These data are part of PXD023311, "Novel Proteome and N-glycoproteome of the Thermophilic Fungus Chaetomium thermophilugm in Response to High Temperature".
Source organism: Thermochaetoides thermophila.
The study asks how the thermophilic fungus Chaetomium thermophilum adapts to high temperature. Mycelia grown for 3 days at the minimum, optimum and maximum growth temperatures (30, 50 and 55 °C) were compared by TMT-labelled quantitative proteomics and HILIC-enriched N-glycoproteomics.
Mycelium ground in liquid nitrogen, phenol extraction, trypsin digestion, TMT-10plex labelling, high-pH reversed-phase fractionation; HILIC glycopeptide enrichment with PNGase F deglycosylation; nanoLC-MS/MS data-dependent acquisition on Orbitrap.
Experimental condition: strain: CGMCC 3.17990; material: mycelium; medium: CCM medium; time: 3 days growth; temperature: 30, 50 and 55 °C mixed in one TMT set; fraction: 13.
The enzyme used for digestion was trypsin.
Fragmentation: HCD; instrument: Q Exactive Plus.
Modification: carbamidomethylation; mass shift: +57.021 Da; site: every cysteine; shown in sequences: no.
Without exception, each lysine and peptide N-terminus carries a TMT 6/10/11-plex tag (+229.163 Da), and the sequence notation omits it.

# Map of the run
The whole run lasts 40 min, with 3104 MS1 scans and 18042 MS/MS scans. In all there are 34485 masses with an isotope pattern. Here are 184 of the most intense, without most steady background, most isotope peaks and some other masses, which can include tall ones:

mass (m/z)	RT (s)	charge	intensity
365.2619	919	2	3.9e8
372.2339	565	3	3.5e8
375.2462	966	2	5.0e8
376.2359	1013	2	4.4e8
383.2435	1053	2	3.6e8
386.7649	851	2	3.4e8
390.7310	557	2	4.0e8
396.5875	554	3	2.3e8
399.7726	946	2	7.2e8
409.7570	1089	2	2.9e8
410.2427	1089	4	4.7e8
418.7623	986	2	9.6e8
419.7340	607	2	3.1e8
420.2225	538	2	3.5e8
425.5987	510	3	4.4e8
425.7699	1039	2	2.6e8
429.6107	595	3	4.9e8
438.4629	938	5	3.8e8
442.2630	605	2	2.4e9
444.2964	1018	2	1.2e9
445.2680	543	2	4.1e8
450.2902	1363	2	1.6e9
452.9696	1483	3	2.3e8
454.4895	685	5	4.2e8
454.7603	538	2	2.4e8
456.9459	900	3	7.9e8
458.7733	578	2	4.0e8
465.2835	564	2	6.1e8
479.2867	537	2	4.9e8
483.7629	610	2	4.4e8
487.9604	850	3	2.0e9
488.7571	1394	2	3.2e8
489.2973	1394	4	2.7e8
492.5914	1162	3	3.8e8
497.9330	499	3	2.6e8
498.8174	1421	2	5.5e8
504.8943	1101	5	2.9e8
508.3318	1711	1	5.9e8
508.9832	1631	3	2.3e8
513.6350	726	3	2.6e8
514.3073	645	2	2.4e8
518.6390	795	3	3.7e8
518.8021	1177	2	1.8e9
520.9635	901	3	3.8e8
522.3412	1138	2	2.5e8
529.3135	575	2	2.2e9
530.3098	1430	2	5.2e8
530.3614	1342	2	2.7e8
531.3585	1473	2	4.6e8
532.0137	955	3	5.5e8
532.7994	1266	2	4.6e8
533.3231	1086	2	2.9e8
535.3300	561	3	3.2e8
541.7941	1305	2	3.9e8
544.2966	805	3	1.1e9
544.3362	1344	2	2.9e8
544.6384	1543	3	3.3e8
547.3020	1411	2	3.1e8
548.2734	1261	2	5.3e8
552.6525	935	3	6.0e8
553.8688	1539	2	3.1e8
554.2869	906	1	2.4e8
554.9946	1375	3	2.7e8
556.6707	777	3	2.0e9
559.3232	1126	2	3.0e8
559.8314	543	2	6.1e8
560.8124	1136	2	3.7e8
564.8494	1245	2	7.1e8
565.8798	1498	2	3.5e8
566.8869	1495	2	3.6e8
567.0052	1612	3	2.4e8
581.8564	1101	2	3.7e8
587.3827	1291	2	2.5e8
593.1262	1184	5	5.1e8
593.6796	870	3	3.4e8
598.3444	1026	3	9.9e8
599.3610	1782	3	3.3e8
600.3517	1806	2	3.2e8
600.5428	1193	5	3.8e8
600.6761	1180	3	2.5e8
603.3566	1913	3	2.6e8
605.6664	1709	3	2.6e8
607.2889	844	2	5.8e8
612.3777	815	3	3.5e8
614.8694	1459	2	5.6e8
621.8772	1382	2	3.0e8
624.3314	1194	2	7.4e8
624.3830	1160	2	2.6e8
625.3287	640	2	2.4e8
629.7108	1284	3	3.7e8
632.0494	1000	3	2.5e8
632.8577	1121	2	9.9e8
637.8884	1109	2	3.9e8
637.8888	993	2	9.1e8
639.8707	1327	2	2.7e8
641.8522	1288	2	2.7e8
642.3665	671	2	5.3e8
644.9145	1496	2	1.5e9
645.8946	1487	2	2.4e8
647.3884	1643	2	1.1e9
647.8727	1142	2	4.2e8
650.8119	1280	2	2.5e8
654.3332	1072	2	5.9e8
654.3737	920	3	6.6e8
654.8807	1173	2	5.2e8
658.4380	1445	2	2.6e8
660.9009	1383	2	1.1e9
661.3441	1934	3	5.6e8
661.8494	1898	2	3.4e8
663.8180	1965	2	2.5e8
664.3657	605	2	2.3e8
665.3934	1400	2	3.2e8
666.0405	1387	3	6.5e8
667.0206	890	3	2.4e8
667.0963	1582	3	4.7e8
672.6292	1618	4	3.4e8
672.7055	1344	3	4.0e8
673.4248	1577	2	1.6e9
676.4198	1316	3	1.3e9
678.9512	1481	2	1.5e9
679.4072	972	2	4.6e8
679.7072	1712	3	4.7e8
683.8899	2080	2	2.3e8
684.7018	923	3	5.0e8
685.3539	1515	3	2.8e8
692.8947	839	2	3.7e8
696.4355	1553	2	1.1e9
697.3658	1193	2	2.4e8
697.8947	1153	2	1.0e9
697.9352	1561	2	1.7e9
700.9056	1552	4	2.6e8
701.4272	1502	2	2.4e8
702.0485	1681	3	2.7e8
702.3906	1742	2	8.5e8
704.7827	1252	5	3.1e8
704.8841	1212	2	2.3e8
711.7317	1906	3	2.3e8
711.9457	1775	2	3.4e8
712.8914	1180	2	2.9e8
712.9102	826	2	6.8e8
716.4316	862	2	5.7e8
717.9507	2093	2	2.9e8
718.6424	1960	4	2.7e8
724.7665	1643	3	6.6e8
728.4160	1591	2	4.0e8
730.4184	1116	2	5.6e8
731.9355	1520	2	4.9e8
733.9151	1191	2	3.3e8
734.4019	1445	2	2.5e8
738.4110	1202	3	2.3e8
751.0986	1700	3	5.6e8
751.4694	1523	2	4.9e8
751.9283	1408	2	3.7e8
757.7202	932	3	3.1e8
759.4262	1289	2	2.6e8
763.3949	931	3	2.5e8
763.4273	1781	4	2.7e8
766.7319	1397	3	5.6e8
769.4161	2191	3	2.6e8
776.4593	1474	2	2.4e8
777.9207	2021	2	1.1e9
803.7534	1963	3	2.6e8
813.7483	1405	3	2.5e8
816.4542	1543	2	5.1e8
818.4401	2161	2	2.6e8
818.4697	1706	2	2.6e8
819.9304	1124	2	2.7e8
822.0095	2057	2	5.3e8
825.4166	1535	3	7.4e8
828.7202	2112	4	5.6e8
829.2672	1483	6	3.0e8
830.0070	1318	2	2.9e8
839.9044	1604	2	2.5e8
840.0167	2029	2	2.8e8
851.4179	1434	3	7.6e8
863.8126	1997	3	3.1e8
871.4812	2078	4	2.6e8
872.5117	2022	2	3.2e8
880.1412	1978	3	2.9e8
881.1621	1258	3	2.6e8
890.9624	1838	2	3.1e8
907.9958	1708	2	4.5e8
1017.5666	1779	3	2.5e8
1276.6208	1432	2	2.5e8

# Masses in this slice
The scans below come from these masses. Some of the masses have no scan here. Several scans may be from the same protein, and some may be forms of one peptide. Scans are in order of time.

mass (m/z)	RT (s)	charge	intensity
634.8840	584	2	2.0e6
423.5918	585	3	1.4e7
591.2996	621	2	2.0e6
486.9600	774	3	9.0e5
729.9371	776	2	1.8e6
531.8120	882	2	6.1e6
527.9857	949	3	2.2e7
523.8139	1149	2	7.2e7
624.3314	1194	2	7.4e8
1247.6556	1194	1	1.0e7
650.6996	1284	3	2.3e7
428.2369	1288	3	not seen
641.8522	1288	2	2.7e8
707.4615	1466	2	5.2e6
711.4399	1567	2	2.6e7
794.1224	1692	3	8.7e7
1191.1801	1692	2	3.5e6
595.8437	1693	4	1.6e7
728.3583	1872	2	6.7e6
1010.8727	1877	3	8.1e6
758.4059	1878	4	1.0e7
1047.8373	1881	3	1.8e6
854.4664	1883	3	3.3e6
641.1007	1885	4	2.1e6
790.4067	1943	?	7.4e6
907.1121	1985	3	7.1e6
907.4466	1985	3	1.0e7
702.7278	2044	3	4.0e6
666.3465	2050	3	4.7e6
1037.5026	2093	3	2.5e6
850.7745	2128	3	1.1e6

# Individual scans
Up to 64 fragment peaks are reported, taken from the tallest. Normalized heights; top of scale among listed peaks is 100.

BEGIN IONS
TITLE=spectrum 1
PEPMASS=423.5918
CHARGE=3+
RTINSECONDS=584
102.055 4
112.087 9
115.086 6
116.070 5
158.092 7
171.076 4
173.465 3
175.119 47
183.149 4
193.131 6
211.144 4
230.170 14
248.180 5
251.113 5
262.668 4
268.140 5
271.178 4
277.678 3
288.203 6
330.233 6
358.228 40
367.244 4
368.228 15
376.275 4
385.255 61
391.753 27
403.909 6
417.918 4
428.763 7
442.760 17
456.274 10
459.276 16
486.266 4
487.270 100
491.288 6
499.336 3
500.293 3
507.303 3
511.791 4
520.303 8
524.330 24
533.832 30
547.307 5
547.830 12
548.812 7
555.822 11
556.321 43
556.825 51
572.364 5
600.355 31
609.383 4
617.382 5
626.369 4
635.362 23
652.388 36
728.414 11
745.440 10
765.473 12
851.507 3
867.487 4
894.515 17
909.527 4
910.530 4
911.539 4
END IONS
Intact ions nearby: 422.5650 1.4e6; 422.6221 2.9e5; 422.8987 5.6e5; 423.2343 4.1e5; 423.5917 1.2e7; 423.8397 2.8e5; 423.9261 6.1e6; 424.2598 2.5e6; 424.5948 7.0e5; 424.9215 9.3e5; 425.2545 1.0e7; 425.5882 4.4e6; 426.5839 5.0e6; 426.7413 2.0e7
Match: QELQRPLR
Estimated confidence: firm
Source protein: Endoplasmic oxidoreductin-1 (CTHT_0058530, G0SCV7, Chaetomium thermophilum)
Peaks accounted for:
mz,ion
102.055,immonium E
112.087,immonium R-NH3
158.092,y1-NH3+
175.119,y1+
183.149,int. PL-CO
193.131,y3++
211.144,int. PL
230.170,tag ion
262.668,y4-NH3++
288.203,y2+
330.233,a1+
358.228,b1+
367.244,y3-H2O+
368.228,y3-NH3+
385.255,y3+
391.753,y6++
417.918,parent-NH3+++
442.760,b5++
456.274,y7++
459.276,a2+
487.270,b2+
491.288,b6++
524.330,y4-NH3+
547.830,b7++
572.364,a3+
600.355,b3+
652.388,y5-NH3+
728.414,b4+
765.473,y6-NH3+
867.487,b5-NH3+
894.515,y7-NH3+
911.539,y7+

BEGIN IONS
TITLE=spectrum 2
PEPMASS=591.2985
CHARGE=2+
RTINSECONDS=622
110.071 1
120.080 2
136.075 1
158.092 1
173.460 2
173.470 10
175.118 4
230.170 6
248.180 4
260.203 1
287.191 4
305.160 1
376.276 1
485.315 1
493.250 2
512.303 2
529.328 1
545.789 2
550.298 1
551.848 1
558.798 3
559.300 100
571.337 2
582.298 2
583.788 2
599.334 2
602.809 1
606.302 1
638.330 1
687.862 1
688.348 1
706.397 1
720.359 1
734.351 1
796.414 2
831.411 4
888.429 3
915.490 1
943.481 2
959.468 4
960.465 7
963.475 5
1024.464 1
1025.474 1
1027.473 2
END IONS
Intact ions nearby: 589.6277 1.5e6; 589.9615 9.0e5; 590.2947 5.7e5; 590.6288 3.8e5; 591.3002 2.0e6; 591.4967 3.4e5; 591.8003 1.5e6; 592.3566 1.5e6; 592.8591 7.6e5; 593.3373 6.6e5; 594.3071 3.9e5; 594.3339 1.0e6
Match: GPGASM[Oxidation]GGFR
Estimated confidence: good
Source protein: Peroxisomal targeting signal receptor (CTHT_0008970, G0S072, Chaetomium thermophilum)
Peaks accounted for:
mz,ion
120.080,immonium F
158.092,y1-NH3+
175.118,y1+
230.170,tag ion
287.191,b1+
305.160,y2-NH3+
512.303,b4+
559.300,parent-CH4SO++
571.337,a5+
582.298,parent-H2O++
599.334,b5+
606.302,y6-CH4SO+
796.414,b8-CH4SO+
831.411,y9-CH4SO+
943.481,b9-CH4SO+

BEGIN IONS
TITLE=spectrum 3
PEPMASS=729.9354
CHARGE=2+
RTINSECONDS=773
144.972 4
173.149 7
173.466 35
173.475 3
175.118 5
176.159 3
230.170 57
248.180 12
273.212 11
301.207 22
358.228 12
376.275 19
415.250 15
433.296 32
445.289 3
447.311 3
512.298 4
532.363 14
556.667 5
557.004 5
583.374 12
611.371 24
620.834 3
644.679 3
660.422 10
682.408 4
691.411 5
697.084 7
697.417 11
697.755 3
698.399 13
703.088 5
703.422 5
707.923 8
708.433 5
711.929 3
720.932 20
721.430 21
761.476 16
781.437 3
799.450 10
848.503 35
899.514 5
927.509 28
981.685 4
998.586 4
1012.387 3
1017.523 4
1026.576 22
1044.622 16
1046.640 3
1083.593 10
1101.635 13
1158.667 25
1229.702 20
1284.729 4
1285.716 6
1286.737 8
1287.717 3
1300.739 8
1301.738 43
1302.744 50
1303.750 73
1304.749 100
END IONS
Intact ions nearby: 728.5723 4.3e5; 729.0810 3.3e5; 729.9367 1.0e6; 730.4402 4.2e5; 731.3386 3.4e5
Match: AGGPVSTQVGK
Estimated confidence: firm
Source protein: Vacuolar membrane-associated protein IML1 (CTHT_0033540, G0S5T4, Chaetomium thermophilum)
Peaks accounted for:
mz,ion
230.170,tag ion
273.212,a1+
301.207,b1+
358.228,b2+
376.275,y1+
415.250,b3+
433.296,y2+
512.298,b4+
532.363,y3+
583.374,a5+
611.371,b5+
660.422,y4+
698.399,b6+
720.932,parent-H2O++
721.430,parent-NH3++
761.476,y5+
781.437,b7-H2O+
799.450,b7+
848.503,y6+
899.514,a8+
927.509,b8+
998.586,a9+
1026.576,b9+
1044.622,y8+
1083.593,b10+
1101.635,y9+
1158.667,y10+

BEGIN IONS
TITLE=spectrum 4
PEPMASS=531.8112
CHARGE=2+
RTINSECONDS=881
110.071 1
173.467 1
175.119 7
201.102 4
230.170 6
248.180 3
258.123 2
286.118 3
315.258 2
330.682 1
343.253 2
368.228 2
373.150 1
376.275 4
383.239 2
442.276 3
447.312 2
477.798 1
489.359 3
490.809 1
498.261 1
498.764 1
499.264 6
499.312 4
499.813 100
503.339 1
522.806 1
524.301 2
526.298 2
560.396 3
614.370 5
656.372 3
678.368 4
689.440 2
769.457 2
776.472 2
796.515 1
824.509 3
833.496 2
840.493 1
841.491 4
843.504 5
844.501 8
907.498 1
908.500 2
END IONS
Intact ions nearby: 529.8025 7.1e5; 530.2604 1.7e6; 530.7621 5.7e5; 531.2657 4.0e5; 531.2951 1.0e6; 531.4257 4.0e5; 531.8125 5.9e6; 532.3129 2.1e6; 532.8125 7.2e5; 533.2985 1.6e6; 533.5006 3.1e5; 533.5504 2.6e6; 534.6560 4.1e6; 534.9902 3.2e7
Match: LSTM[Oxidation]PLR
Estimated confidence: good
Source protein: Diphosphomevalonate decarboxylase (CTHT_0020910, G0S3G3, Chaetomium thermophilum)
Peaks accounted for:
mz,ion
175.119,y1+
230.170,tag ion
315.258,a1+
343.253,b1+
368.228,y3-NH3+
499.813,parent-CH4SO++
503.339,a3+
522.806,parent-H2O++
614.370,b4-CH4SO+
656.372,y6-CH4SO+
678.368,b4+
824.509,b6-CH4SO+

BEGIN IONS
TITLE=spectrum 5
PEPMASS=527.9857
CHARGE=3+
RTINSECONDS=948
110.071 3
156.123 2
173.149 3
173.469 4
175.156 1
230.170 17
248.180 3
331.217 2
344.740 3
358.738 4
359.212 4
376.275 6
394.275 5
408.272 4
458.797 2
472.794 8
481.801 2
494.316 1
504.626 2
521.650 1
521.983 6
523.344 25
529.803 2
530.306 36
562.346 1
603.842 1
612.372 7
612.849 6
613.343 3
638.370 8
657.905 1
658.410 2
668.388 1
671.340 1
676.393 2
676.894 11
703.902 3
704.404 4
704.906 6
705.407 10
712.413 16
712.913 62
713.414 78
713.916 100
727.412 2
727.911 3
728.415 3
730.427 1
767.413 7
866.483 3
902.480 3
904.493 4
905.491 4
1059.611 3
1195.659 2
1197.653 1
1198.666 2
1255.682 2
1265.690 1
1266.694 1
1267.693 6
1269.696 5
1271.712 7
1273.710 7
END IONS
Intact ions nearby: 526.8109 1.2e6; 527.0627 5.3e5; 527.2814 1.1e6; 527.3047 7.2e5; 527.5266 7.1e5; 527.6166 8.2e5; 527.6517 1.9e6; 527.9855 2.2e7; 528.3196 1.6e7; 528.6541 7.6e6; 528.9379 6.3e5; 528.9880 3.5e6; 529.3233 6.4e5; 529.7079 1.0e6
Match: EKVEDFK
Estimated confidence: firm
Source protein: Putative vacuolar protein sorting-associated protein (CTHT_0068290, G0SH11, Chaetomium thermophilum)
Peaks accounted for:
mz,ion
230.170,tag ion
331.217,a1+
358.738,b2++
359.212,b1+
376.275,y1+
408.272,b3++
472.794,b4++
521.983,parent-H2O+++
523.344,y2+
530.306,b5++
603.842,b6++
612.372,y6++
638.370,y3+
767.413,y4+
866.483,y5+
1059.611,b5+

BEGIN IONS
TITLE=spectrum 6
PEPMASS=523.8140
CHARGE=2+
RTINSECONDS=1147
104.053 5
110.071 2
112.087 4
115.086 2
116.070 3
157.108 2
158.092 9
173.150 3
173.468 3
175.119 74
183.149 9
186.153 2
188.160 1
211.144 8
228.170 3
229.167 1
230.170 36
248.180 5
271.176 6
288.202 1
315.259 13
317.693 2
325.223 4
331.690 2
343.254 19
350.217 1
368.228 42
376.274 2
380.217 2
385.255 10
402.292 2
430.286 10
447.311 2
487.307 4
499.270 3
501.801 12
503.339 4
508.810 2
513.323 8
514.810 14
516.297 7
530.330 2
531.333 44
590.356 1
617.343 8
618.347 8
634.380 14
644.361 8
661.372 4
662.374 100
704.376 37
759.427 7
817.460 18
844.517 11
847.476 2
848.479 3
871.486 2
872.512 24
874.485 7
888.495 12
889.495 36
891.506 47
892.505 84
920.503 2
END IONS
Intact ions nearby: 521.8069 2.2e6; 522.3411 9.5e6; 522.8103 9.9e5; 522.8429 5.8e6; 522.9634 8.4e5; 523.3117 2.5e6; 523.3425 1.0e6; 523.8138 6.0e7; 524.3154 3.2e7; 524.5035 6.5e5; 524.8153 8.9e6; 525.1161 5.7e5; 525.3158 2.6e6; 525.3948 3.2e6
Against scan 4, this peptide measures about 15.99 Da lighter. Shared peaks include that scan's b1+ and y1+. Moved by the same mass: that scan's b4+ to 662.374.
Match: LSTMPLR
Estimated confidence: firm
Source protein: Diphosphomevalonate decarboxylase (CTHT_0020910, G0S3G3, Chaetomium thermophilum)
Peaks accounted for:
mz,ion
104.053,immonium M
112.087,immonium R-NH3
157.108,y1-H2O+
158.092,y1-NH3+
175.119,y1+
183.149,int. PL-CO
211.144,int. PL
230.170,tag ion
271.176,y2-NH3+
288.202,y2+
315.259,a1+
343.254,b1+
368.228,y3-NH3+
385.255,y3+
402.292,a2+
430.286,b2+
499.270,y4-NH3+
503.339,a3+
513.323,b3-H2O+
514.810,parent-H2O++
516.297,y4+
531.333,b3+
617.343,y5+
634.380,a4+
644.361,b4-H2O+
662.374,b4+
704.376,y6+
759.427,b5+
844.517,a6+
872.512,b6+

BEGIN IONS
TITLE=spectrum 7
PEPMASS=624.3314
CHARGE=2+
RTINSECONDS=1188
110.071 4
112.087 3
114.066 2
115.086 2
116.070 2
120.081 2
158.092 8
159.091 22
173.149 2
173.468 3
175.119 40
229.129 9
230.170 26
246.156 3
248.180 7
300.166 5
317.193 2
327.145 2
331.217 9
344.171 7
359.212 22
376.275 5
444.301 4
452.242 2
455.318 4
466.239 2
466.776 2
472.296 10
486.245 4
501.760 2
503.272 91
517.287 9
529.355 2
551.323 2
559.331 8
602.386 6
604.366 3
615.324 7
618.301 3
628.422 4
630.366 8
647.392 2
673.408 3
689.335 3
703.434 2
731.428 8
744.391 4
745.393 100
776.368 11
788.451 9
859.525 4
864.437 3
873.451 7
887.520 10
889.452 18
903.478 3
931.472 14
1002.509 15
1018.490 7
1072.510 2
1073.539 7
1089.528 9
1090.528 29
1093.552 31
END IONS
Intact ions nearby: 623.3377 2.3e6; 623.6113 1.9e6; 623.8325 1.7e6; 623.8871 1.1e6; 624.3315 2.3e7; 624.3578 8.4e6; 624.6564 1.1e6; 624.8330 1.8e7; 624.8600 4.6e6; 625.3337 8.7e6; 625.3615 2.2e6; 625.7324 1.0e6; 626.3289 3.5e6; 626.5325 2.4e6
Match: ELSADWAAR
Estimated confidence: firm
Source protein: Citrate synthase (CTHT_0008530, G0S029, Chaetomium thermophilum)
Peaks accounted for:
mz,ion
112.087,immonium R-NH3
158.092,y1-NH3+
159.091,immonium W
175.119,y1+
229.129,y2-NH3+
230.170,tag ion
246.156,y2+
300.166,y3-NH3+
317.193,y3+
331.217,a1+
359.212,b1+
444.301,a2+
472.296,b2+
486.245,y4-NH3+
503.272,y4+
559.331,b3+
615.324,parent-H2O++
618.301,y5+
630.366,b4+
689.335,y6+
745.393,b5+
776.368,y7+
889.452,y8+
903.478,a6+
931.472,b6+
1002.509,b7+
1073.539,b8+

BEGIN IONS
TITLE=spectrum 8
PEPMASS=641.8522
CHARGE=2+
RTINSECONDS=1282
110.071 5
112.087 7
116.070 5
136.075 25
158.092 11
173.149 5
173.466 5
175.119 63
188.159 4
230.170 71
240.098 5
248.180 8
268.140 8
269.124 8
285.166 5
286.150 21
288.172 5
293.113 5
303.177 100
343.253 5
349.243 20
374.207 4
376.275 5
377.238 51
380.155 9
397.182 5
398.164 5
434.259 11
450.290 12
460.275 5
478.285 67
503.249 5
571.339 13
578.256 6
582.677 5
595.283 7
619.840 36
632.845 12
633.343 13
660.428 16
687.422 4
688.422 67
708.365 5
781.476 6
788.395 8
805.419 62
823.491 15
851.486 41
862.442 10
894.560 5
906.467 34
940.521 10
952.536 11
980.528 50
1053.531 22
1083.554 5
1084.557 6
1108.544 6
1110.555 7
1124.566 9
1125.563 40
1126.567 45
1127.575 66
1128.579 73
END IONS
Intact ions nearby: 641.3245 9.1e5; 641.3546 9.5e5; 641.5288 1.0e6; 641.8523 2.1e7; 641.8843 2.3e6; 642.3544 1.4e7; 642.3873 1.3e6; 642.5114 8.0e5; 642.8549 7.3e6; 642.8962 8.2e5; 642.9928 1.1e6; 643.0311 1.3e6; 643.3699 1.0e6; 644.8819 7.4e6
Match: FTPLYEQR
Estimated confidence: firm
Source protein: Putative nucleosome assembly protein (CTHT_0028090, G0S7G8, Chaetomium thermophilum)
Peaks accounted for:
mz,ion
112.087,immonium R-NH3
136.075,immonium Y
158.092,y1-NH3+
175.119,y1+
230.170,tag ion
285.166,y2-H2O+
286.150,y2-NH3+
293.113,int. YE
303.177,y2+
349.243,a1+
374.207,int. PLY
377.238,b1+
450.290,a2+
460.275,b2-H2O+
478.285,b2+
503.249,int. PLYE
578.256,y4-NH3+
595.283,y4+
632.845,parent-H2O++
633.343,parent-NH3++
660.428,a4+
688.422,b4+
708.365,y5+
788.395,y6-NH3+
805.419,y6+
823.491,a5+
851.486,b5+
906.467,y7+
952.536,a6+
980.528,b6+
Looks chimeric with: LGGNPILVDR [z=2] - b4+ 571.339, b6+ 781.476, b7+ 894.560, y9+ 940.521

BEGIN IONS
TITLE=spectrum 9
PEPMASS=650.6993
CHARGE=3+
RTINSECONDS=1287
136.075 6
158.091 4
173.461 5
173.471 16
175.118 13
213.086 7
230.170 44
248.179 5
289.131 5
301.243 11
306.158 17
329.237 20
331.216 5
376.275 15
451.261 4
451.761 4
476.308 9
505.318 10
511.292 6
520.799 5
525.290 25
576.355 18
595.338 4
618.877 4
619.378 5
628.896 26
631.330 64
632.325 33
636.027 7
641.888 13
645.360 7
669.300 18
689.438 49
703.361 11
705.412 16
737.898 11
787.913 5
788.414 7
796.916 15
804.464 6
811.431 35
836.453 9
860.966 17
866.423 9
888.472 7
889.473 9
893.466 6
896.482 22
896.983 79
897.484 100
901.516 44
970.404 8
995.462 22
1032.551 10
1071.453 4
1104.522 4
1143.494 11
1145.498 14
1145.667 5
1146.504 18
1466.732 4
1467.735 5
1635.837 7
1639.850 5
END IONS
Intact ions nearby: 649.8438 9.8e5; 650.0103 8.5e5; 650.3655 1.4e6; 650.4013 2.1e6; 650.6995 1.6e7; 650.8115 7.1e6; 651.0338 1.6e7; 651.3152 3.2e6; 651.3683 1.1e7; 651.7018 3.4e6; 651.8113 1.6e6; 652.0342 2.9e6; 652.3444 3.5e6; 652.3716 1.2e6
Match: VFTQMGRPDLAEK
Estimated confidence: firm
Source protein: Peroxisomal targeting signal receptor (CTHT_0008970, G0S072, Chaetomium thermophilum)
Peaks accounted for:
mz,ion
230.170,tag ion
301.243,a1+
329.237,b1+
376.275,y1+
451.261,y6++
451.761,y6++ iso1
476.308,b2+
505.318,y2+
520.799,y7-NH3++
525.290,b7++
576.355,y3+
631.330,b9++
689.438,y4+
705.412,b4+
737.898,y11++
787.913,b12++
788.414,b12++ iso1
804.464,y5+
811.431,y12++
836.453,b5+
893.466,b6+
901.516,y6+
1032.551,b7-NH3+
Looks chimeric with: TWDAYEMR [z=2] - y1+ 175.118, y2+ 306.158, b3+ 632.325, y5+ 669.300, b4+ 703.361, b5+ 866.423, y7+ 970.404, b6+ 995.462

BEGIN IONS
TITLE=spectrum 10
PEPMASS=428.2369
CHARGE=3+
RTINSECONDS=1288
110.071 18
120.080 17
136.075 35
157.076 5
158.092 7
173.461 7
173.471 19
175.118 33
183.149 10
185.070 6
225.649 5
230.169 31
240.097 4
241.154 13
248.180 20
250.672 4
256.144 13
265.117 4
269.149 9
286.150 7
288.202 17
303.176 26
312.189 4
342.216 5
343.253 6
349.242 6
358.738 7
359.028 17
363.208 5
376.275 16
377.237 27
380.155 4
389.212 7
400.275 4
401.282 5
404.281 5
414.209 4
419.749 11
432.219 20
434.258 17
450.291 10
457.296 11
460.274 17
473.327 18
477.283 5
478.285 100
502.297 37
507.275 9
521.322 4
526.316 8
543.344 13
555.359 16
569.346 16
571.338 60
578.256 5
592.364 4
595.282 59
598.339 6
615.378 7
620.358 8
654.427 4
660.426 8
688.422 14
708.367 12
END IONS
The same neutral mass as scan 8, at another charge and at about the same time. Shared peaks include scan 8's b1+, b2+, b4+, y1+, y2+, y4+ and y5+.
Match: FTPLYEQR
Estimated confidence: firm
Source protein: Putative nucleosome assembly protein (CTHT_0028090, G0S7G8, Chaetomium thermophilum)
Peaks accounted for:
mz,ion
120.080,immonium F
136.075,immonium Y
158.092,y1-NH3+
175.118,y1+
230.169,tag ion
286.150,y2-NH3+
303.176,y2+
312.189,int. TPL
349.242,a1+
377.237,b1+
414.209,y3-H2O+
432.219,y3+
450.291,a2+
460.274,b2-H2O+
478.285,b2+
578.256,y4-NH3+
595.282,y4+
660.426,a4+
688.422,b4+
708.367,y5+

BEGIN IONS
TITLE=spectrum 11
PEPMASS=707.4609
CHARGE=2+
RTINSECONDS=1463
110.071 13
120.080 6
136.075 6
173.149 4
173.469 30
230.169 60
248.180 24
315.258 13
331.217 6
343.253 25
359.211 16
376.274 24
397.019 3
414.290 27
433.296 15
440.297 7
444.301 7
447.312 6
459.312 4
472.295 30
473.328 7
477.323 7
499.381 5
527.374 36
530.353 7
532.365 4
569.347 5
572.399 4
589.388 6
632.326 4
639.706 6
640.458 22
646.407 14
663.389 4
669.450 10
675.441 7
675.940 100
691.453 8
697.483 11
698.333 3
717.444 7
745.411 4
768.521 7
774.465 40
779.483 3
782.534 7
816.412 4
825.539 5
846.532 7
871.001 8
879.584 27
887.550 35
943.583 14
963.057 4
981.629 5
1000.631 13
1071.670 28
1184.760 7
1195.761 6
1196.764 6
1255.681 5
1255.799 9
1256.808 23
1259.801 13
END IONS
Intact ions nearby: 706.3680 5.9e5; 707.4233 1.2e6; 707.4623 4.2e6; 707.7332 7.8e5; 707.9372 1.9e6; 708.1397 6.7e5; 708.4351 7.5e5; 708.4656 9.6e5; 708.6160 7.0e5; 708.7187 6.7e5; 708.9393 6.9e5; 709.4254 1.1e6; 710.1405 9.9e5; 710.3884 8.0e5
Match: IAIIGAGGVGK
Estimated confidence: firm
Source protein: Homoserine dehydrogenase (CTHT_0043810, G0S8X8, Chaetomium thermophilum)
Peaks accounted for:
mz,ion
230.169,tag ion
315.258,a1+
343.253,b1+
376.274,y1+
414.290,b2+
433.296,y2+
499.381,a3+
527.374,b3+
532.365,y3+
589.388,y4+
640.458,b4+
646.407,y5+
697.483,b5+
717.444,y6+
768.521,b6+
774.465,y7+
825.539,b7+
887.550,y8+
981.629,b9+
1000.631,y9+
1071.670,y10+

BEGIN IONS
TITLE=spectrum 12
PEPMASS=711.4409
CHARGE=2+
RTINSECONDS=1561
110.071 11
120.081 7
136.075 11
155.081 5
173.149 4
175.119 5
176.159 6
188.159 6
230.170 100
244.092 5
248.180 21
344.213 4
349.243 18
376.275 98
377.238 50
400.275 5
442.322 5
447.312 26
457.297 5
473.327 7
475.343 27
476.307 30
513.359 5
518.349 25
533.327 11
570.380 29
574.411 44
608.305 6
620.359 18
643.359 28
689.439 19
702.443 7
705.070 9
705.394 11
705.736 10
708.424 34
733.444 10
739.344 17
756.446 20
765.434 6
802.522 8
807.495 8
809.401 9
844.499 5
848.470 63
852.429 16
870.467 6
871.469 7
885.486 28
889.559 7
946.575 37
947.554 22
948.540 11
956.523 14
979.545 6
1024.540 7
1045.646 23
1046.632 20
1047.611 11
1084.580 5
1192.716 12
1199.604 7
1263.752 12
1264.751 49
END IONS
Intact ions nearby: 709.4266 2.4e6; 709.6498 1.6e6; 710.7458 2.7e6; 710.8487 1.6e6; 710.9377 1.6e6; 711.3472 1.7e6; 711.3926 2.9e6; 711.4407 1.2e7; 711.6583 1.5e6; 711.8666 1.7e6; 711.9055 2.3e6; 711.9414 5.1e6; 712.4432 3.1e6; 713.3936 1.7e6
Match: FVGSIDVVK
Estimated confidence: firm
Source protein: Homoserine dehydrogenase (CTHT_0043810, G0S8X8, Chaetomium thermophilum)
Peaks accounted for:
mz,ion
120.081,immonium F
230.170,tag ion
349.243,a1+
376.275,y1+
377.238,b1+
475.343,y2+
476.307,b2+
533.327,b3+
574.411,y3+
620.359,b4+
689.439,y4+
733.444,b5+
802.522,y5+
848.470,b6+
889.559,y6+
946.575,y7+
1045.646,y8+

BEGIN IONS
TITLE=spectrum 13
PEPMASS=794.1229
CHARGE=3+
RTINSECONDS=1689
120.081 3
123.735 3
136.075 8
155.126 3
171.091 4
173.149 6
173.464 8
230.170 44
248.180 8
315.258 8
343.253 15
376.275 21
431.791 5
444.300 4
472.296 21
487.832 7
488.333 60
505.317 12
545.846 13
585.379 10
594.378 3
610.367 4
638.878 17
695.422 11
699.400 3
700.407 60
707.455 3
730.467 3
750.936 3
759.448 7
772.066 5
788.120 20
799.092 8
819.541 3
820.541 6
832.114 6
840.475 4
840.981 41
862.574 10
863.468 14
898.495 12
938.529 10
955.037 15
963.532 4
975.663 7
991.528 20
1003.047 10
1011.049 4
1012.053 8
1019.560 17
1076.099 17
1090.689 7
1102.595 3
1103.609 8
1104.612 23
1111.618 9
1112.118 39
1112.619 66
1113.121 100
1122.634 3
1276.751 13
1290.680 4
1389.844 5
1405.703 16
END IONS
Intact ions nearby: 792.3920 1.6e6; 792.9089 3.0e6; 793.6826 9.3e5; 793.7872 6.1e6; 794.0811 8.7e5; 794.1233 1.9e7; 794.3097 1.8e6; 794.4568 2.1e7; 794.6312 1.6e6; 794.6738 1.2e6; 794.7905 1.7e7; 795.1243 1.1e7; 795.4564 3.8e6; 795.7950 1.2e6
Match: LELDYQLGEDIKEK
Estimated confidence: firm
Source protein: Putative nucleosome assembly protein (CTHT_0028090, G0S7G8, Chaetomium thermophilum)
Peaks accounted for:
mz,ion
136.075,immonium Y
230.170,tag ion
315.258,a1+
343.253,b1+
376.275,y1+
431.791,y3++
444.300,a2+
472.296,b2+
488.333,y4++
505.317,y2+
545.846,y5++
585.379,b3+
610.367,y6++
638.878,y7++
695.422,y8++
700.407,b4+
750.936,y9-NH3++
759.448,y9++
788.120,parent-H2O+++
840.981,y10++
862.574,y3+
863.468,b5+
898.495,y11++
938.529,b12++
955.037,y12++
963.532,a6+
975.663,y4+
991.528,b6+
1003.047,b13++
1011.049,y13-NH3++
1019.560,y13++
1090.689,y5+
1104.612,b7+
1276.751,y7+
1290.680,b9+
1389.844,y8+
1405.703,b10+

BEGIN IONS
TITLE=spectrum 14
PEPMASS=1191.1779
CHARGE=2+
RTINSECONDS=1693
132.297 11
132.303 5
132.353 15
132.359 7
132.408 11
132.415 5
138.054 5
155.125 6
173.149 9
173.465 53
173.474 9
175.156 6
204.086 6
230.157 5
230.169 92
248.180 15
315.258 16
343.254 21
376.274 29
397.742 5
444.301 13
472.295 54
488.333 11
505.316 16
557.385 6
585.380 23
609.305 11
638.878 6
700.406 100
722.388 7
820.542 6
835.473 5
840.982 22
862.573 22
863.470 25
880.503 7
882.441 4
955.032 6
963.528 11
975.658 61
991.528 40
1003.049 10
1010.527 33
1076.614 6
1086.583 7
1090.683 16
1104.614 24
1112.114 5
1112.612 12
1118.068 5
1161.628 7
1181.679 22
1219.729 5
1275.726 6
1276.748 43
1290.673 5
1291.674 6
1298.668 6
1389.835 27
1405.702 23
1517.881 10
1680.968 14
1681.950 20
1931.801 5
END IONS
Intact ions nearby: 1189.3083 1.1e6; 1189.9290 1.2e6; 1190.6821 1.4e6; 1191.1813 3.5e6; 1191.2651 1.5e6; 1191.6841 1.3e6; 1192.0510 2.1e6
Match: LELDYQLGEDIKEK isolated at M+1
Estimated confidence: firm
Source protein: Putative nucleosome assembly protein (CTHT_0028090, G0S7G8, Chaetomium thermophilum)
Peaks accounted for:
mz,ion
230.169,tag ion
315.258,a1+
343.254,b1+
376.274,y1+
444.301,a2+
472.295,b2+
505.316,y2+
557.385,a3+
585.380,b3+
638.878,y7++
700.406,b4+
835.473,a5+
840.982,y10++
862.573,y3+
863.470,b5+
955.032,y12++
963.528,a6+
975.658,y4+
991.528,b6+
1003.049,b13++
1076.614,a7+
1090.683,y5+
1104.614,b7+
1161.628,b8+
1181.679,parent-H2O++
1219.729,y6+
1276.748,y7+
1290.673,b9+
1291.674,b9+ iso1
1389.835,y8+
1405.702,b10+
1517.881,y9+
1680.968,y10+

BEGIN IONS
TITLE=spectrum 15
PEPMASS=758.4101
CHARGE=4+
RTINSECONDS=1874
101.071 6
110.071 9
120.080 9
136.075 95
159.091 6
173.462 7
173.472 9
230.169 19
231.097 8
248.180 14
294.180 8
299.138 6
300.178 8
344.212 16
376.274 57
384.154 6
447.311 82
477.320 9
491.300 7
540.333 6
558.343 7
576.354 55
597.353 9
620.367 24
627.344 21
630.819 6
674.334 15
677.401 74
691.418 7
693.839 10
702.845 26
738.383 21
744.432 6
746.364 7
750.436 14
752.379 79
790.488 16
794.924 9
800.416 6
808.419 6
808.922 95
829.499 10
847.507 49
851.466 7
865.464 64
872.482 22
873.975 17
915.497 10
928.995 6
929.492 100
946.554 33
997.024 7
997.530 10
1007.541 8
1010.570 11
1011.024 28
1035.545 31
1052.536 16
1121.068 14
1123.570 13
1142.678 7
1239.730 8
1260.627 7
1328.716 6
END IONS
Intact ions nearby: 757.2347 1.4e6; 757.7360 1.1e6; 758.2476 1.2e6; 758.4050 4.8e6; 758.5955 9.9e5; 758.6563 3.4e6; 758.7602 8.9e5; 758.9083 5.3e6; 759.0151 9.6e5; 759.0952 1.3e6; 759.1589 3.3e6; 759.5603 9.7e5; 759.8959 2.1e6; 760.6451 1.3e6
Match: NPWPNVDAHSGVLLQYYGLTEAK
Estimated confidence: good
Source protein: Citrate synthase (CTHT_0008530, G0S029, Chaetomium thermophilum)
Peaks accounted for:
mz,ion
101.071,immonium Q
110.071,immonium H
136.075,immonium Y
159.091,immonium W
230.169,tag ion
231.097,int. TE
344.212,b1+
376.274,y1+
384.154,int. YYG
447.311,y2+
558.343,y3-H2O+
576.354,y3+
627.344,b3+
630.819,b9++
674.334,b10++
677.401,y4+
693.839,b11-H2O++
702.845,b11++
752.379,b12++
790.488,y5+
808.922,b13++
829.499,y6-H2O+
847.507,y6+
865.464,b14++
929.492,b15++
1010.570,y7+
1011.024,b16++
1052.536,b7+
1121.068,b18++
1123.570,b8+
1260.627,b9+

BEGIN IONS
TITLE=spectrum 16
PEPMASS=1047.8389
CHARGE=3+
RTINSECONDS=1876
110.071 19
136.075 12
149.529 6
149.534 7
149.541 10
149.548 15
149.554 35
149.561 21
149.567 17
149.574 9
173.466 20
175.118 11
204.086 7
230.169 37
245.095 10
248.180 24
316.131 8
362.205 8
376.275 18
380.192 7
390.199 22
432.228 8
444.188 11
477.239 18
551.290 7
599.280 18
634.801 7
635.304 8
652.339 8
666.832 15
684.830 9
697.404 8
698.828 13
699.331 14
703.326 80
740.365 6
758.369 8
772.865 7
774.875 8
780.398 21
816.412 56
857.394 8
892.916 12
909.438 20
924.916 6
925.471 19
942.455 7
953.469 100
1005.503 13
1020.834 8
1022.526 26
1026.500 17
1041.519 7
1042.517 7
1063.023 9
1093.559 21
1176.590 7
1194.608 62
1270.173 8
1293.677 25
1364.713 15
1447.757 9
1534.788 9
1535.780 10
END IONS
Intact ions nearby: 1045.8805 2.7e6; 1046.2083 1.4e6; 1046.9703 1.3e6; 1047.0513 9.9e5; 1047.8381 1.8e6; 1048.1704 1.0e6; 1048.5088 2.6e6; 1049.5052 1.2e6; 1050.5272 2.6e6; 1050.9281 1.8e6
Match: CPTDLHPM[Oxidation]AQFSM[Oxidation]AVTALEQTSAFAR
Estimated confidence: firm
Source protein: Citrate synthase (CTHT_0008530, G0S029, Chaetomium thermophilum)
Peaks accounted for:
mz,ion
110.071,immonium H
175.118,y1+
230.169,tag ion
245.095,int. PM[Oxidation]
316.131,int. PM[Oxidation]A
362.205,a1+
390.199,b1+
444.188,int. PM[Oxidation]AQ
477.239,b6++
551.290,y5+
599.280,b8++
634.801,b9++
635.304,b9++ iso1
652.339,y6+
698.828,b10++
699.331,b10++ iso1
703.326,b4+
780.398,y7+
816.412,b5+
909.438,y8+
924.916,b14++
925.471,a6+
953.469,b6+
1005.503,y9-NH3+
1022.526,y9+
1026.500,parent-CH4SO+++
1093.559,y10+
1176.590,y11-H2O+
1194.608,y11+
1293.677,y12+
1364.713,y13+
1447.757,y14-CH4SO+
1534.788,y15-CH4SO+
1535.780,y15-CH4SO+ iso1

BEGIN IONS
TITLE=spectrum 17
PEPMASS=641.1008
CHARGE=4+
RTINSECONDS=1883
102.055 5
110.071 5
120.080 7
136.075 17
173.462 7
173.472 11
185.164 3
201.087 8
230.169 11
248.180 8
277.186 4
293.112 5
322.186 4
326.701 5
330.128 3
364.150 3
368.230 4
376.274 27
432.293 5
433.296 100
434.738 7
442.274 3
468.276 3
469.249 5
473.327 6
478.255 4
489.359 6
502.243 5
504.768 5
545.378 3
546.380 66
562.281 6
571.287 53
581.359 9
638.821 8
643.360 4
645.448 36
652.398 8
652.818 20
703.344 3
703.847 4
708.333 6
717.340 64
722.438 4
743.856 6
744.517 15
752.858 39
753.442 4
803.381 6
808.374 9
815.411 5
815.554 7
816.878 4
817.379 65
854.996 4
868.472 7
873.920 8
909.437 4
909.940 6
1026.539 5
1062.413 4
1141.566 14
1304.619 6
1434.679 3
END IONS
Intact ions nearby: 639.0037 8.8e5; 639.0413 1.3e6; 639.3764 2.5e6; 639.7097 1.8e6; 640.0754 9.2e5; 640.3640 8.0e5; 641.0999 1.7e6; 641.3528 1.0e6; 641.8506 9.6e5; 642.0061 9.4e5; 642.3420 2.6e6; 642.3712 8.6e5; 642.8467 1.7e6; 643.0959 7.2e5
Match: HTIATDSADYEAELAVVIGK
Estimated confidence: firm
Source protein: Fumarylacetoacetase-like C-terminal domain-containing protein (CTHT_0034080, G0S640, Chaetomium thermophilum)
Peaks accounted for:
mz,ion
102.055,immonium E
110.071,immonium H
136.075,immonium Y
201.087,int. EA
230.169,tag ion
293.112,int. YE
326.701,b4++
330.128,int. EAE
364.150,int. YEA
376.274,y1+
433.296,y2+
434.738,b6++
468.276,b2+
469.249,b7-H2O++
478.255,b7++
504.768,b8-H2O++
546.380,y3+
562.281,b9-H2O++
571.287,b9++
581.359,b3+
645.448,y4+
652.398,b4+
652.818,b10++
708.333,b11-H2O++
717.340,b11++
743.856,b12-H2O++
744.517,y5+
752.858,b12++
753.442,b5+
808.374,b13-H2O++
815.554,y6+
817.379,b13++
868.472,b6+
873.920,b14++
909.437,b15++
909.940,b15++ iso1
1026.539,b8+
1141.566,b9+
1304.619,b10+

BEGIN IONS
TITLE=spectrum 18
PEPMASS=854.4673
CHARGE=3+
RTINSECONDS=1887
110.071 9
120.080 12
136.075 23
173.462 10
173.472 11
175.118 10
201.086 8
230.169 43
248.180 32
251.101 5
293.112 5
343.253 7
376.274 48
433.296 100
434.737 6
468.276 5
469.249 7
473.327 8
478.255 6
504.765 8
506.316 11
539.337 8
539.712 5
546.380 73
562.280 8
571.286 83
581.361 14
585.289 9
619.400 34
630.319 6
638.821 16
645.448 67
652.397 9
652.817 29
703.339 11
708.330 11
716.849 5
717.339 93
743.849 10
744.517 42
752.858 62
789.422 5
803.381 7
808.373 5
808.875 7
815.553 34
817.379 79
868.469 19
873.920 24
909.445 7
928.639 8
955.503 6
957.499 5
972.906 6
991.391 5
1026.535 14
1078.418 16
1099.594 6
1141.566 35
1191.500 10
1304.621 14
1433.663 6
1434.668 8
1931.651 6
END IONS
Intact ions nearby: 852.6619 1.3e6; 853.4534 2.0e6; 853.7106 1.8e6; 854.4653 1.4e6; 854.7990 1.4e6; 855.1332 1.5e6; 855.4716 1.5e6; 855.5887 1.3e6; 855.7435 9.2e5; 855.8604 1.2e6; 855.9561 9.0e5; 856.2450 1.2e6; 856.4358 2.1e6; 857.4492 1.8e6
The same neutral mass as scan 17, at another charge and at about the same time. The peaks in common include scan 17's b14++, b15++, y1+, y2+, y3+, y4+, y5+ and y6+.
Match: HTIATDSADYEAELAVVIGK
Estimated confidence: firm
Source protein: Fumarylacetoacetase-like C-terminal domain-containing protein (CTHT_0034080, G0S640, Chaetomium thermophilum)
Peaks accounted for:
mz,ion
110.071,immonium H
136.075,immonium Y
201.086,int. EA
230.169,tag ion
293.112,int. YE
376.274,y1+
433.296,y2+
434.737,b6++
468.276,b2+
469.249,b7-H2O++
478.255,b7++
504.765,b8-H2O++
546.380,y3+
562.280,b9-H2O++
571.286,b9++
581.361,b3+
645.448,y4+
652.397,b4+
652.817,b10++
708.330,b11-H2O++
717.339,b11++
743.849,b12-H2O++
744.517,y5+
752.858,b12++
808.373,b13-H2O++
808.875,b13-H2O++ iso1
815.553,y6+
817.379,b13++
868.469,b6+
873.920,b14++
909.445,b15++
928.639,y7+
955.503,b7+
1026.535,b8+
1141.566,b9+
1304.621,b10+
1433.663,b11+
1434.668,b11+ iso1

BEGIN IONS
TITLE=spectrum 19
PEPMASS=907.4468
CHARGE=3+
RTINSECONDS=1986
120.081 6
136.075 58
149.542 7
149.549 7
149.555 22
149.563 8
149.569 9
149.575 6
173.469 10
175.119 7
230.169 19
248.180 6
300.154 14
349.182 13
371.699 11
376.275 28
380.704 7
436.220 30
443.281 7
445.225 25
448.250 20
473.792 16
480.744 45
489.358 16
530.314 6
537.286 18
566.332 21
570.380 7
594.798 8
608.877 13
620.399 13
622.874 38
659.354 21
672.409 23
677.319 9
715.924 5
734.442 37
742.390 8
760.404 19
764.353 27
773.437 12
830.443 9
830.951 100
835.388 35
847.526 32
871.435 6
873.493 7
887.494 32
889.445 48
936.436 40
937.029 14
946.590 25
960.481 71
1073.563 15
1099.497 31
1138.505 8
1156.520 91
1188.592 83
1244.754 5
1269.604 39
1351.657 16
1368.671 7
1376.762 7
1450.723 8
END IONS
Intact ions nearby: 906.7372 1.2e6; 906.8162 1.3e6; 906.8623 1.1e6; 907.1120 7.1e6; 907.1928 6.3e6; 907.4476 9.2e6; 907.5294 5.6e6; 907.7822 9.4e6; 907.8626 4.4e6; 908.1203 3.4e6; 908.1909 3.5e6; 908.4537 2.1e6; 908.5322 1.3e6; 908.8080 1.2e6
Match: NVSETEALDYVLGYTASNDVSSR isolated at M+1
Estimated confidence: firm
Source protein: Fumarylacetoacetase-like C-terminal domain-containing protein (CTHT_0034080, G0S640, Chaetomium thermophilum)
Peaks accounted for:
mz,ion
136.075,immonium Y
175.119,y1+
230.169,tag ion
300.154,int. ALD
349.182,y3+
443.281,b2+
448.250,y4+
530.314,b3+
659.354,b4+
677.319,y6+
742.390,b5-H2O+
760.404,b5+
764.353,y7+
835.388,y8+
871.435,b6-H2O+
889.445,b6+
936.436,y9+
960.481,b7+
1073.563,b8+
1099.497,y10+
1138.505,y11-H2O+
1156.520,y11+
1188.592,b9+
1269.604,y12+
1351.657,b10+
1368.671,y13+
1450.723,b11+

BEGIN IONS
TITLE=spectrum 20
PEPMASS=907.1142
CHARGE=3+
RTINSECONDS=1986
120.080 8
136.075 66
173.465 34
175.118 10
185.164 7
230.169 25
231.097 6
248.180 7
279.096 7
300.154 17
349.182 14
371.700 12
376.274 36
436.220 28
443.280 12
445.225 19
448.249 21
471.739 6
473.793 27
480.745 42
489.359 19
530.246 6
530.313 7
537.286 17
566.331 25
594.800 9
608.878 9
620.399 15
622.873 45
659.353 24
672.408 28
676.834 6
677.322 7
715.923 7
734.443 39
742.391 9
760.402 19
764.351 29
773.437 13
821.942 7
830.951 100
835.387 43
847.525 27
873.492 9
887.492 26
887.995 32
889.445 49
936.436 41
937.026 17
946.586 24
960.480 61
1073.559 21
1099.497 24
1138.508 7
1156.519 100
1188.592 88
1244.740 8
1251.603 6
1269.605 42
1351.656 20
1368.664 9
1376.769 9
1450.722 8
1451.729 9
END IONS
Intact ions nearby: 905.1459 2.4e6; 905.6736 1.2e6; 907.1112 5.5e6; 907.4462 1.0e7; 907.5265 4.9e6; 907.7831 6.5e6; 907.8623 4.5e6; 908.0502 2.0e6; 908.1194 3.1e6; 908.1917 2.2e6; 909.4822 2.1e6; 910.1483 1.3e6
Match: NVSETEALDYVLGYTASNDVSSR
Estimated confidence: firm
Source protein: Fumarylacetoacetase-like C-terminal domain-containing protein (CTHT_0034080, G0S640, Chaetomium thermophilum)
Peaks accounted for:
mz,ion
136.075,immonium Y
175.118,y1+
230.169,tag ion
231.097,int. ET
279.096,int. DY
300.154,int. ALD
349.182,y3+
443.280,b2+
448.249,y4+
530.313,b3+
659.353,b4+
677.322,y6+
742.391,b5-H2O+
760.402,b5+
764.351,y7+
835.387,y8+
889.445,b6+
936.436,y9+
960.480,b7+
1073.559,b8+
1099.497,y10+
1138.508,y11-H2O+
1156.519,y11+
1188.592,b9+
1251.603,y12-H2O+
1269.605,y12+
1351.656,b10+
1368.664,y13+
1450.722,b11+
1451.729,b11+ iso1

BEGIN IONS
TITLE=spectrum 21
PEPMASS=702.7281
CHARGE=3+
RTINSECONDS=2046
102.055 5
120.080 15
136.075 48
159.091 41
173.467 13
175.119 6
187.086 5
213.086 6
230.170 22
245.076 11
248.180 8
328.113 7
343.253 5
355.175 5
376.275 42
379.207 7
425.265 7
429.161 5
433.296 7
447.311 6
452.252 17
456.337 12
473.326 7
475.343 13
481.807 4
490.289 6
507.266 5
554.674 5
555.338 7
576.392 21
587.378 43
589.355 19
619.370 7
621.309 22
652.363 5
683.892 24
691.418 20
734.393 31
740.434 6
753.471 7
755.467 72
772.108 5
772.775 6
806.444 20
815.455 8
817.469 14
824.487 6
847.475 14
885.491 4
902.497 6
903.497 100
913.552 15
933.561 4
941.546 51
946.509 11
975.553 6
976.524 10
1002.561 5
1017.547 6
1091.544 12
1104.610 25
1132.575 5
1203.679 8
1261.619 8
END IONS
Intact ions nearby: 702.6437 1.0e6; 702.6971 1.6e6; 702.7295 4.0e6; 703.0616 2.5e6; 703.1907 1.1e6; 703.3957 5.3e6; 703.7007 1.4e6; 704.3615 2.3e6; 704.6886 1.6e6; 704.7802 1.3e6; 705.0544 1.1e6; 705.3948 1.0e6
Match: LLMPAWYVPDDTVK
Estimated confidence: firm
Source protein: Dol-P-Glc:Glc(2)Man(9)GlcNAc(2)-PP-Dol alpha-1,2-glucosyltransferase (CTHT_0037550, G0S7Z5, Chaetomium thermophilum)
Peaks accounted for:
mz,ion
136.075,immonium Y
159.091,immonium W
213.086,int. PD
230.170,tag ion
328.113,int. PDD
343.253,b1+
355.175,int. PAW
376.275,y1+
429.161,int. PDDT
452.252,y6++
456.337,b2+
475.343,y2+
576.392,y3+
587.378,b3+
691.418,y4+
755.467,b5+
806.444,y5+
885.491,y6-H2O+
903.497,y6+
913.552,a6+
941.546,b6+
1002.561,y7+
1104.610,b7+
1203.679,b8+
Looks chimeric with: M[Oxidation]LVLDEADELLNQGFR [z=3] - y1+ 175.119, y3+ 379.207, b2+ 490.289, y4+ 507.266, b3+ 589.355, y5+ 621.309, y6+ 734.393, b5+ 817.469, y7+ 847.475, b6+ 946.509, y8+ 976.524, b7+ 1017.547, y9+ 1091.544, b8+ 1132.575, b9+ 1261.619

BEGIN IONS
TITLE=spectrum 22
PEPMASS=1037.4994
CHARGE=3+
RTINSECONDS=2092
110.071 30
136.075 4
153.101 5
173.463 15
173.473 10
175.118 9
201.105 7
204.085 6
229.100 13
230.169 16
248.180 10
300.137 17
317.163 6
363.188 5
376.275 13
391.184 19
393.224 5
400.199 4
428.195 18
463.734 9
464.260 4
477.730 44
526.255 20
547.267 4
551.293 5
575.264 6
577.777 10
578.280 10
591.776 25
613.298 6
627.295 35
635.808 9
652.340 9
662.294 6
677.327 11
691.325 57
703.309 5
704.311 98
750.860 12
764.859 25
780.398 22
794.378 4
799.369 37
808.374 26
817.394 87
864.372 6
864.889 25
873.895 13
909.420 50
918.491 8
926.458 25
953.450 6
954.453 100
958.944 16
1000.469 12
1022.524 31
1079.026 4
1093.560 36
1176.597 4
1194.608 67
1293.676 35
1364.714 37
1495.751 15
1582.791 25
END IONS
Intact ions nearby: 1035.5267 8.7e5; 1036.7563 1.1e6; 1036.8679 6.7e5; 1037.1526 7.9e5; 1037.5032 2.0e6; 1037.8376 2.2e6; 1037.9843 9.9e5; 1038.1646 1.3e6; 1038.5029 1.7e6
Match: no confident match

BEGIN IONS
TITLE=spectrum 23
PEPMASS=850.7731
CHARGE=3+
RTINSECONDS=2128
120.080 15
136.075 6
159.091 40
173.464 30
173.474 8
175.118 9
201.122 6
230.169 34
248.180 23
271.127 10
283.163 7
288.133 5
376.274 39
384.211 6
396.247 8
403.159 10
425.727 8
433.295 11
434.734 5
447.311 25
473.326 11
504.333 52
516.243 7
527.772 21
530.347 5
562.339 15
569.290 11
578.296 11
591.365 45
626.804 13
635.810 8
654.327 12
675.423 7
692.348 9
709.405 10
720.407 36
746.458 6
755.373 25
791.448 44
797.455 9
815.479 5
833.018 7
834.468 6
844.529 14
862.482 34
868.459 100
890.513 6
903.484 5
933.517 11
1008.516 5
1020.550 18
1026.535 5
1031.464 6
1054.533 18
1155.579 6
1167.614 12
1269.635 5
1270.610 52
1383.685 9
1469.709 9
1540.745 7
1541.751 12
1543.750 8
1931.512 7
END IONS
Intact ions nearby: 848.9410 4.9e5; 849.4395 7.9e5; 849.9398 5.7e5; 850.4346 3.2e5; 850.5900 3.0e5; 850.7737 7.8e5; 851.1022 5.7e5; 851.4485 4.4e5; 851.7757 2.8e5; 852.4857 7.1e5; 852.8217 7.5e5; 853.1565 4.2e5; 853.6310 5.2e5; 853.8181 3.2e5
Match: SSSYTLWTDIFSAAAESGAK
Estimated confidence: firm
Source protein: Homoserine dehydrogenase (CTHT_0043810, G0S8X8, Chaetomium thermophilum)
Peaks accounted for:
mz,ion
120.080,immonium F
136.075,immonium Y
159.091,immonium W
230.169,tag ion
288.133,int. WT
376.274,y1+
403.159,int. WTD
447.311,y2+
504.333,y3+
516.243,int. LWTD
591.365,y4+
654.327,b4+
720.407,y5+
755.373,b5+
791.448,y6+
862.482,y7+
868.459,b6+
933.517,y8+
1020.550,y9+
1054.533,b7+
1155.579,b8+
1167.614,y10+
1270.610,b9+
1383.685,b10+

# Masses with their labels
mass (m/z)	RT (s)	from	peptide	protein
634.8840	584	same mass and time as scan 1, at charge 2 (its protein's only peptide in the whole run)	QELQRPLR	Endoplasmic oxidoreductin-1 (G0SCV7) (rests on one peptide)
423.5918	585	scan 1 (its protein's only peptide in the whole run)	QELQRPLR	Endoplasmic oxidoreductin-1 (G0SCV7) (rests on one peptide)
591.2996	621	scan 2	GPGASM[Oxidation]GGFR	Peroxisomal targeting signal receptor (G0S072)
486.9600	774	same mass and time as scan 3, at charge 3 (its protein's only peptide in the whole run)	AGGPVSTQVGK	Vacuolar membrane-associated protein IML1 (G0S5T4) (rests on one peptide)
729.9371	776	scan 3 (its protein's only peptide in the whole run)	AGGPVSTQVGK	Vacuolar membrane-associated protein IML1 (G0S5T4) (rests on one peptide)
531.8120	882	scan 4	LSTM[Oxidation]PLR	Diphosphomevalonate decarboxylase (G0S3G3)
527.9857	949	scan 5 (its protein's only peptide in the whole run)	EKVEDFK	Putative vacuolar protein sorting-associated protein (G0SH11) (rests on one peptide)
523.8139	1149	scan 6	LSTMPLR	Diphosphomevalonate decarboxylase (G0S3G3)
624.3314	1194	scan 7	ELSADWAAR	Citrate synthase (G0S029)
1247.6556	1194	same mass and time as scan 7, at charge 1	ELSADWAAR	Citrate synthase (G0S029)
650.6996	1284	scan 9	VFTQMGRPDLAEK	Peroxisomal targeting signal receptor (G0S072)
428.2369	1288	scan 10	FTPLYEQR	Putative nucleosome assembly protein (G0S7G8)
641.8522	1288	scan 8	FTPLYEQR	Putative nucleosome assembly protein (G0S7G8)
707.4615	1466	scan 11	IAIIGAGGVGK	Homoserine dehydrogenase (G0S8X8)
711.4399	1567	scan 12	FVGSIDVVK	Homoserine dehydrogenase (G0S8X8)
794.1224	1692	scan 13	LELDYQLGEDIKEK	Putative nucleosome assembly protein (G0S7G8)
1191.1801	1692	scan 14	LELDYQLGEDIKEK isolated at M+1	Putative nucleosome assembly protein (G0S7G8)
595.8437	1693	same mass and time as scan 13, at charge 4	LELDYQLGEDIKEK	Putative nucleosome assembly protein (G0S7G8)
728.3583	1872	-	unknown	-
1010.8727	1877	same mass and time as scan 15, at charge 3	NPWPNVDAHSGVLLQYYGLTEAK	Citrate synthase (G0S029)
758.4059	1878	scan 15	NPWPNVDAHSGVLLQYYGLTEAK	Citrate synthase (G0S029)
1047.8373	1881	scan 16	CPTDLHPM[Oxidation]AQFSM[Oxidation]AVTALEQTSAFAR	Citrate synthase (G0S029)
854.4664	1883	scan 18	HTIATDSADYEAELAVVIGK	Fumarylacetoacetase-like C-terminal domain-containing protein (G0S640)
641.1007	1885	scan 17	HTIATDSADYEAELAVVIGK	Fumarylacetoacetase-like C-terminal domain-containing protein (G0S640)
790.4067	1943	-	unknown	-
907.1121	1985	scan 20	NVSETEALDYVLGYTASNDVSSR	Fumarylacetoacetase-like C-terminal domain-containing protein (G0S640)
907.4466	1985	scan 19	NVSETEALDYVLGYTASNDVSSR isolated at M+1	Fumarylacetoacetase-like C-terminal domain-containing protein (G0S640)
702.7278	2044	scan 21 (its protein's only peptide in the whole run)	LLMPAWYVPDDTVK	Dol-P-Glc:Glc(2)Man(9)GlcNAc(2)-PP-Dol alpha-1,2-glucosyltransferase (G0S7Z5) (rests on one peptide)
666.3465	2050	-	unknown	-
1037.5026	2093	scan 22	unknown	-
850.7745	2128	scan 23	SSSYTLWTDIFSAAAESGAK	Homoserine dehydrogenase (G0S8X8)

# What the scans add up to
- Scans 2 and 9: 2 peptides of Peroxisomal targeting signal receptor (CTHT_0008970, G0S072, Chaetomium thermophilum). These scans cover residues 38-47 and 620-632 of its 648 residues.
- Scans 7, 15 and 16: 3 peptides of Citrate synthase (CTHT_0008530, G0S029, Chaetomium thermophilum). These scans cover residues 145-153, 167-192 and 405-427 of its 473 residues.
- Scans 8, 10, 13 and 14: 2 peptides of Putative nucleosome assembly protein (CTHT_0028090, G0S7G8, Chaetomium thermophilum). These scans cover residues 122-129 and 327-340 of its 408 residues.
- Scans 11, 12 and 23: 3 peptides of Homoserine dehydrogenase (CTHT_0043810, G0S8X8, Chaetomium thermophilum). These scans cover residues 9-19, 124-143 and 292-300 of its 366 residues.
- Scans 17, 18, 19 and 20: 2 peptides of Fumarylacetoacetase-like C-terminal domain-containing protein (CTHT_0034080, G0S640, Chaetomium thermophilum). These scans cover residues 123-142 and 146-168 of its 290 residues.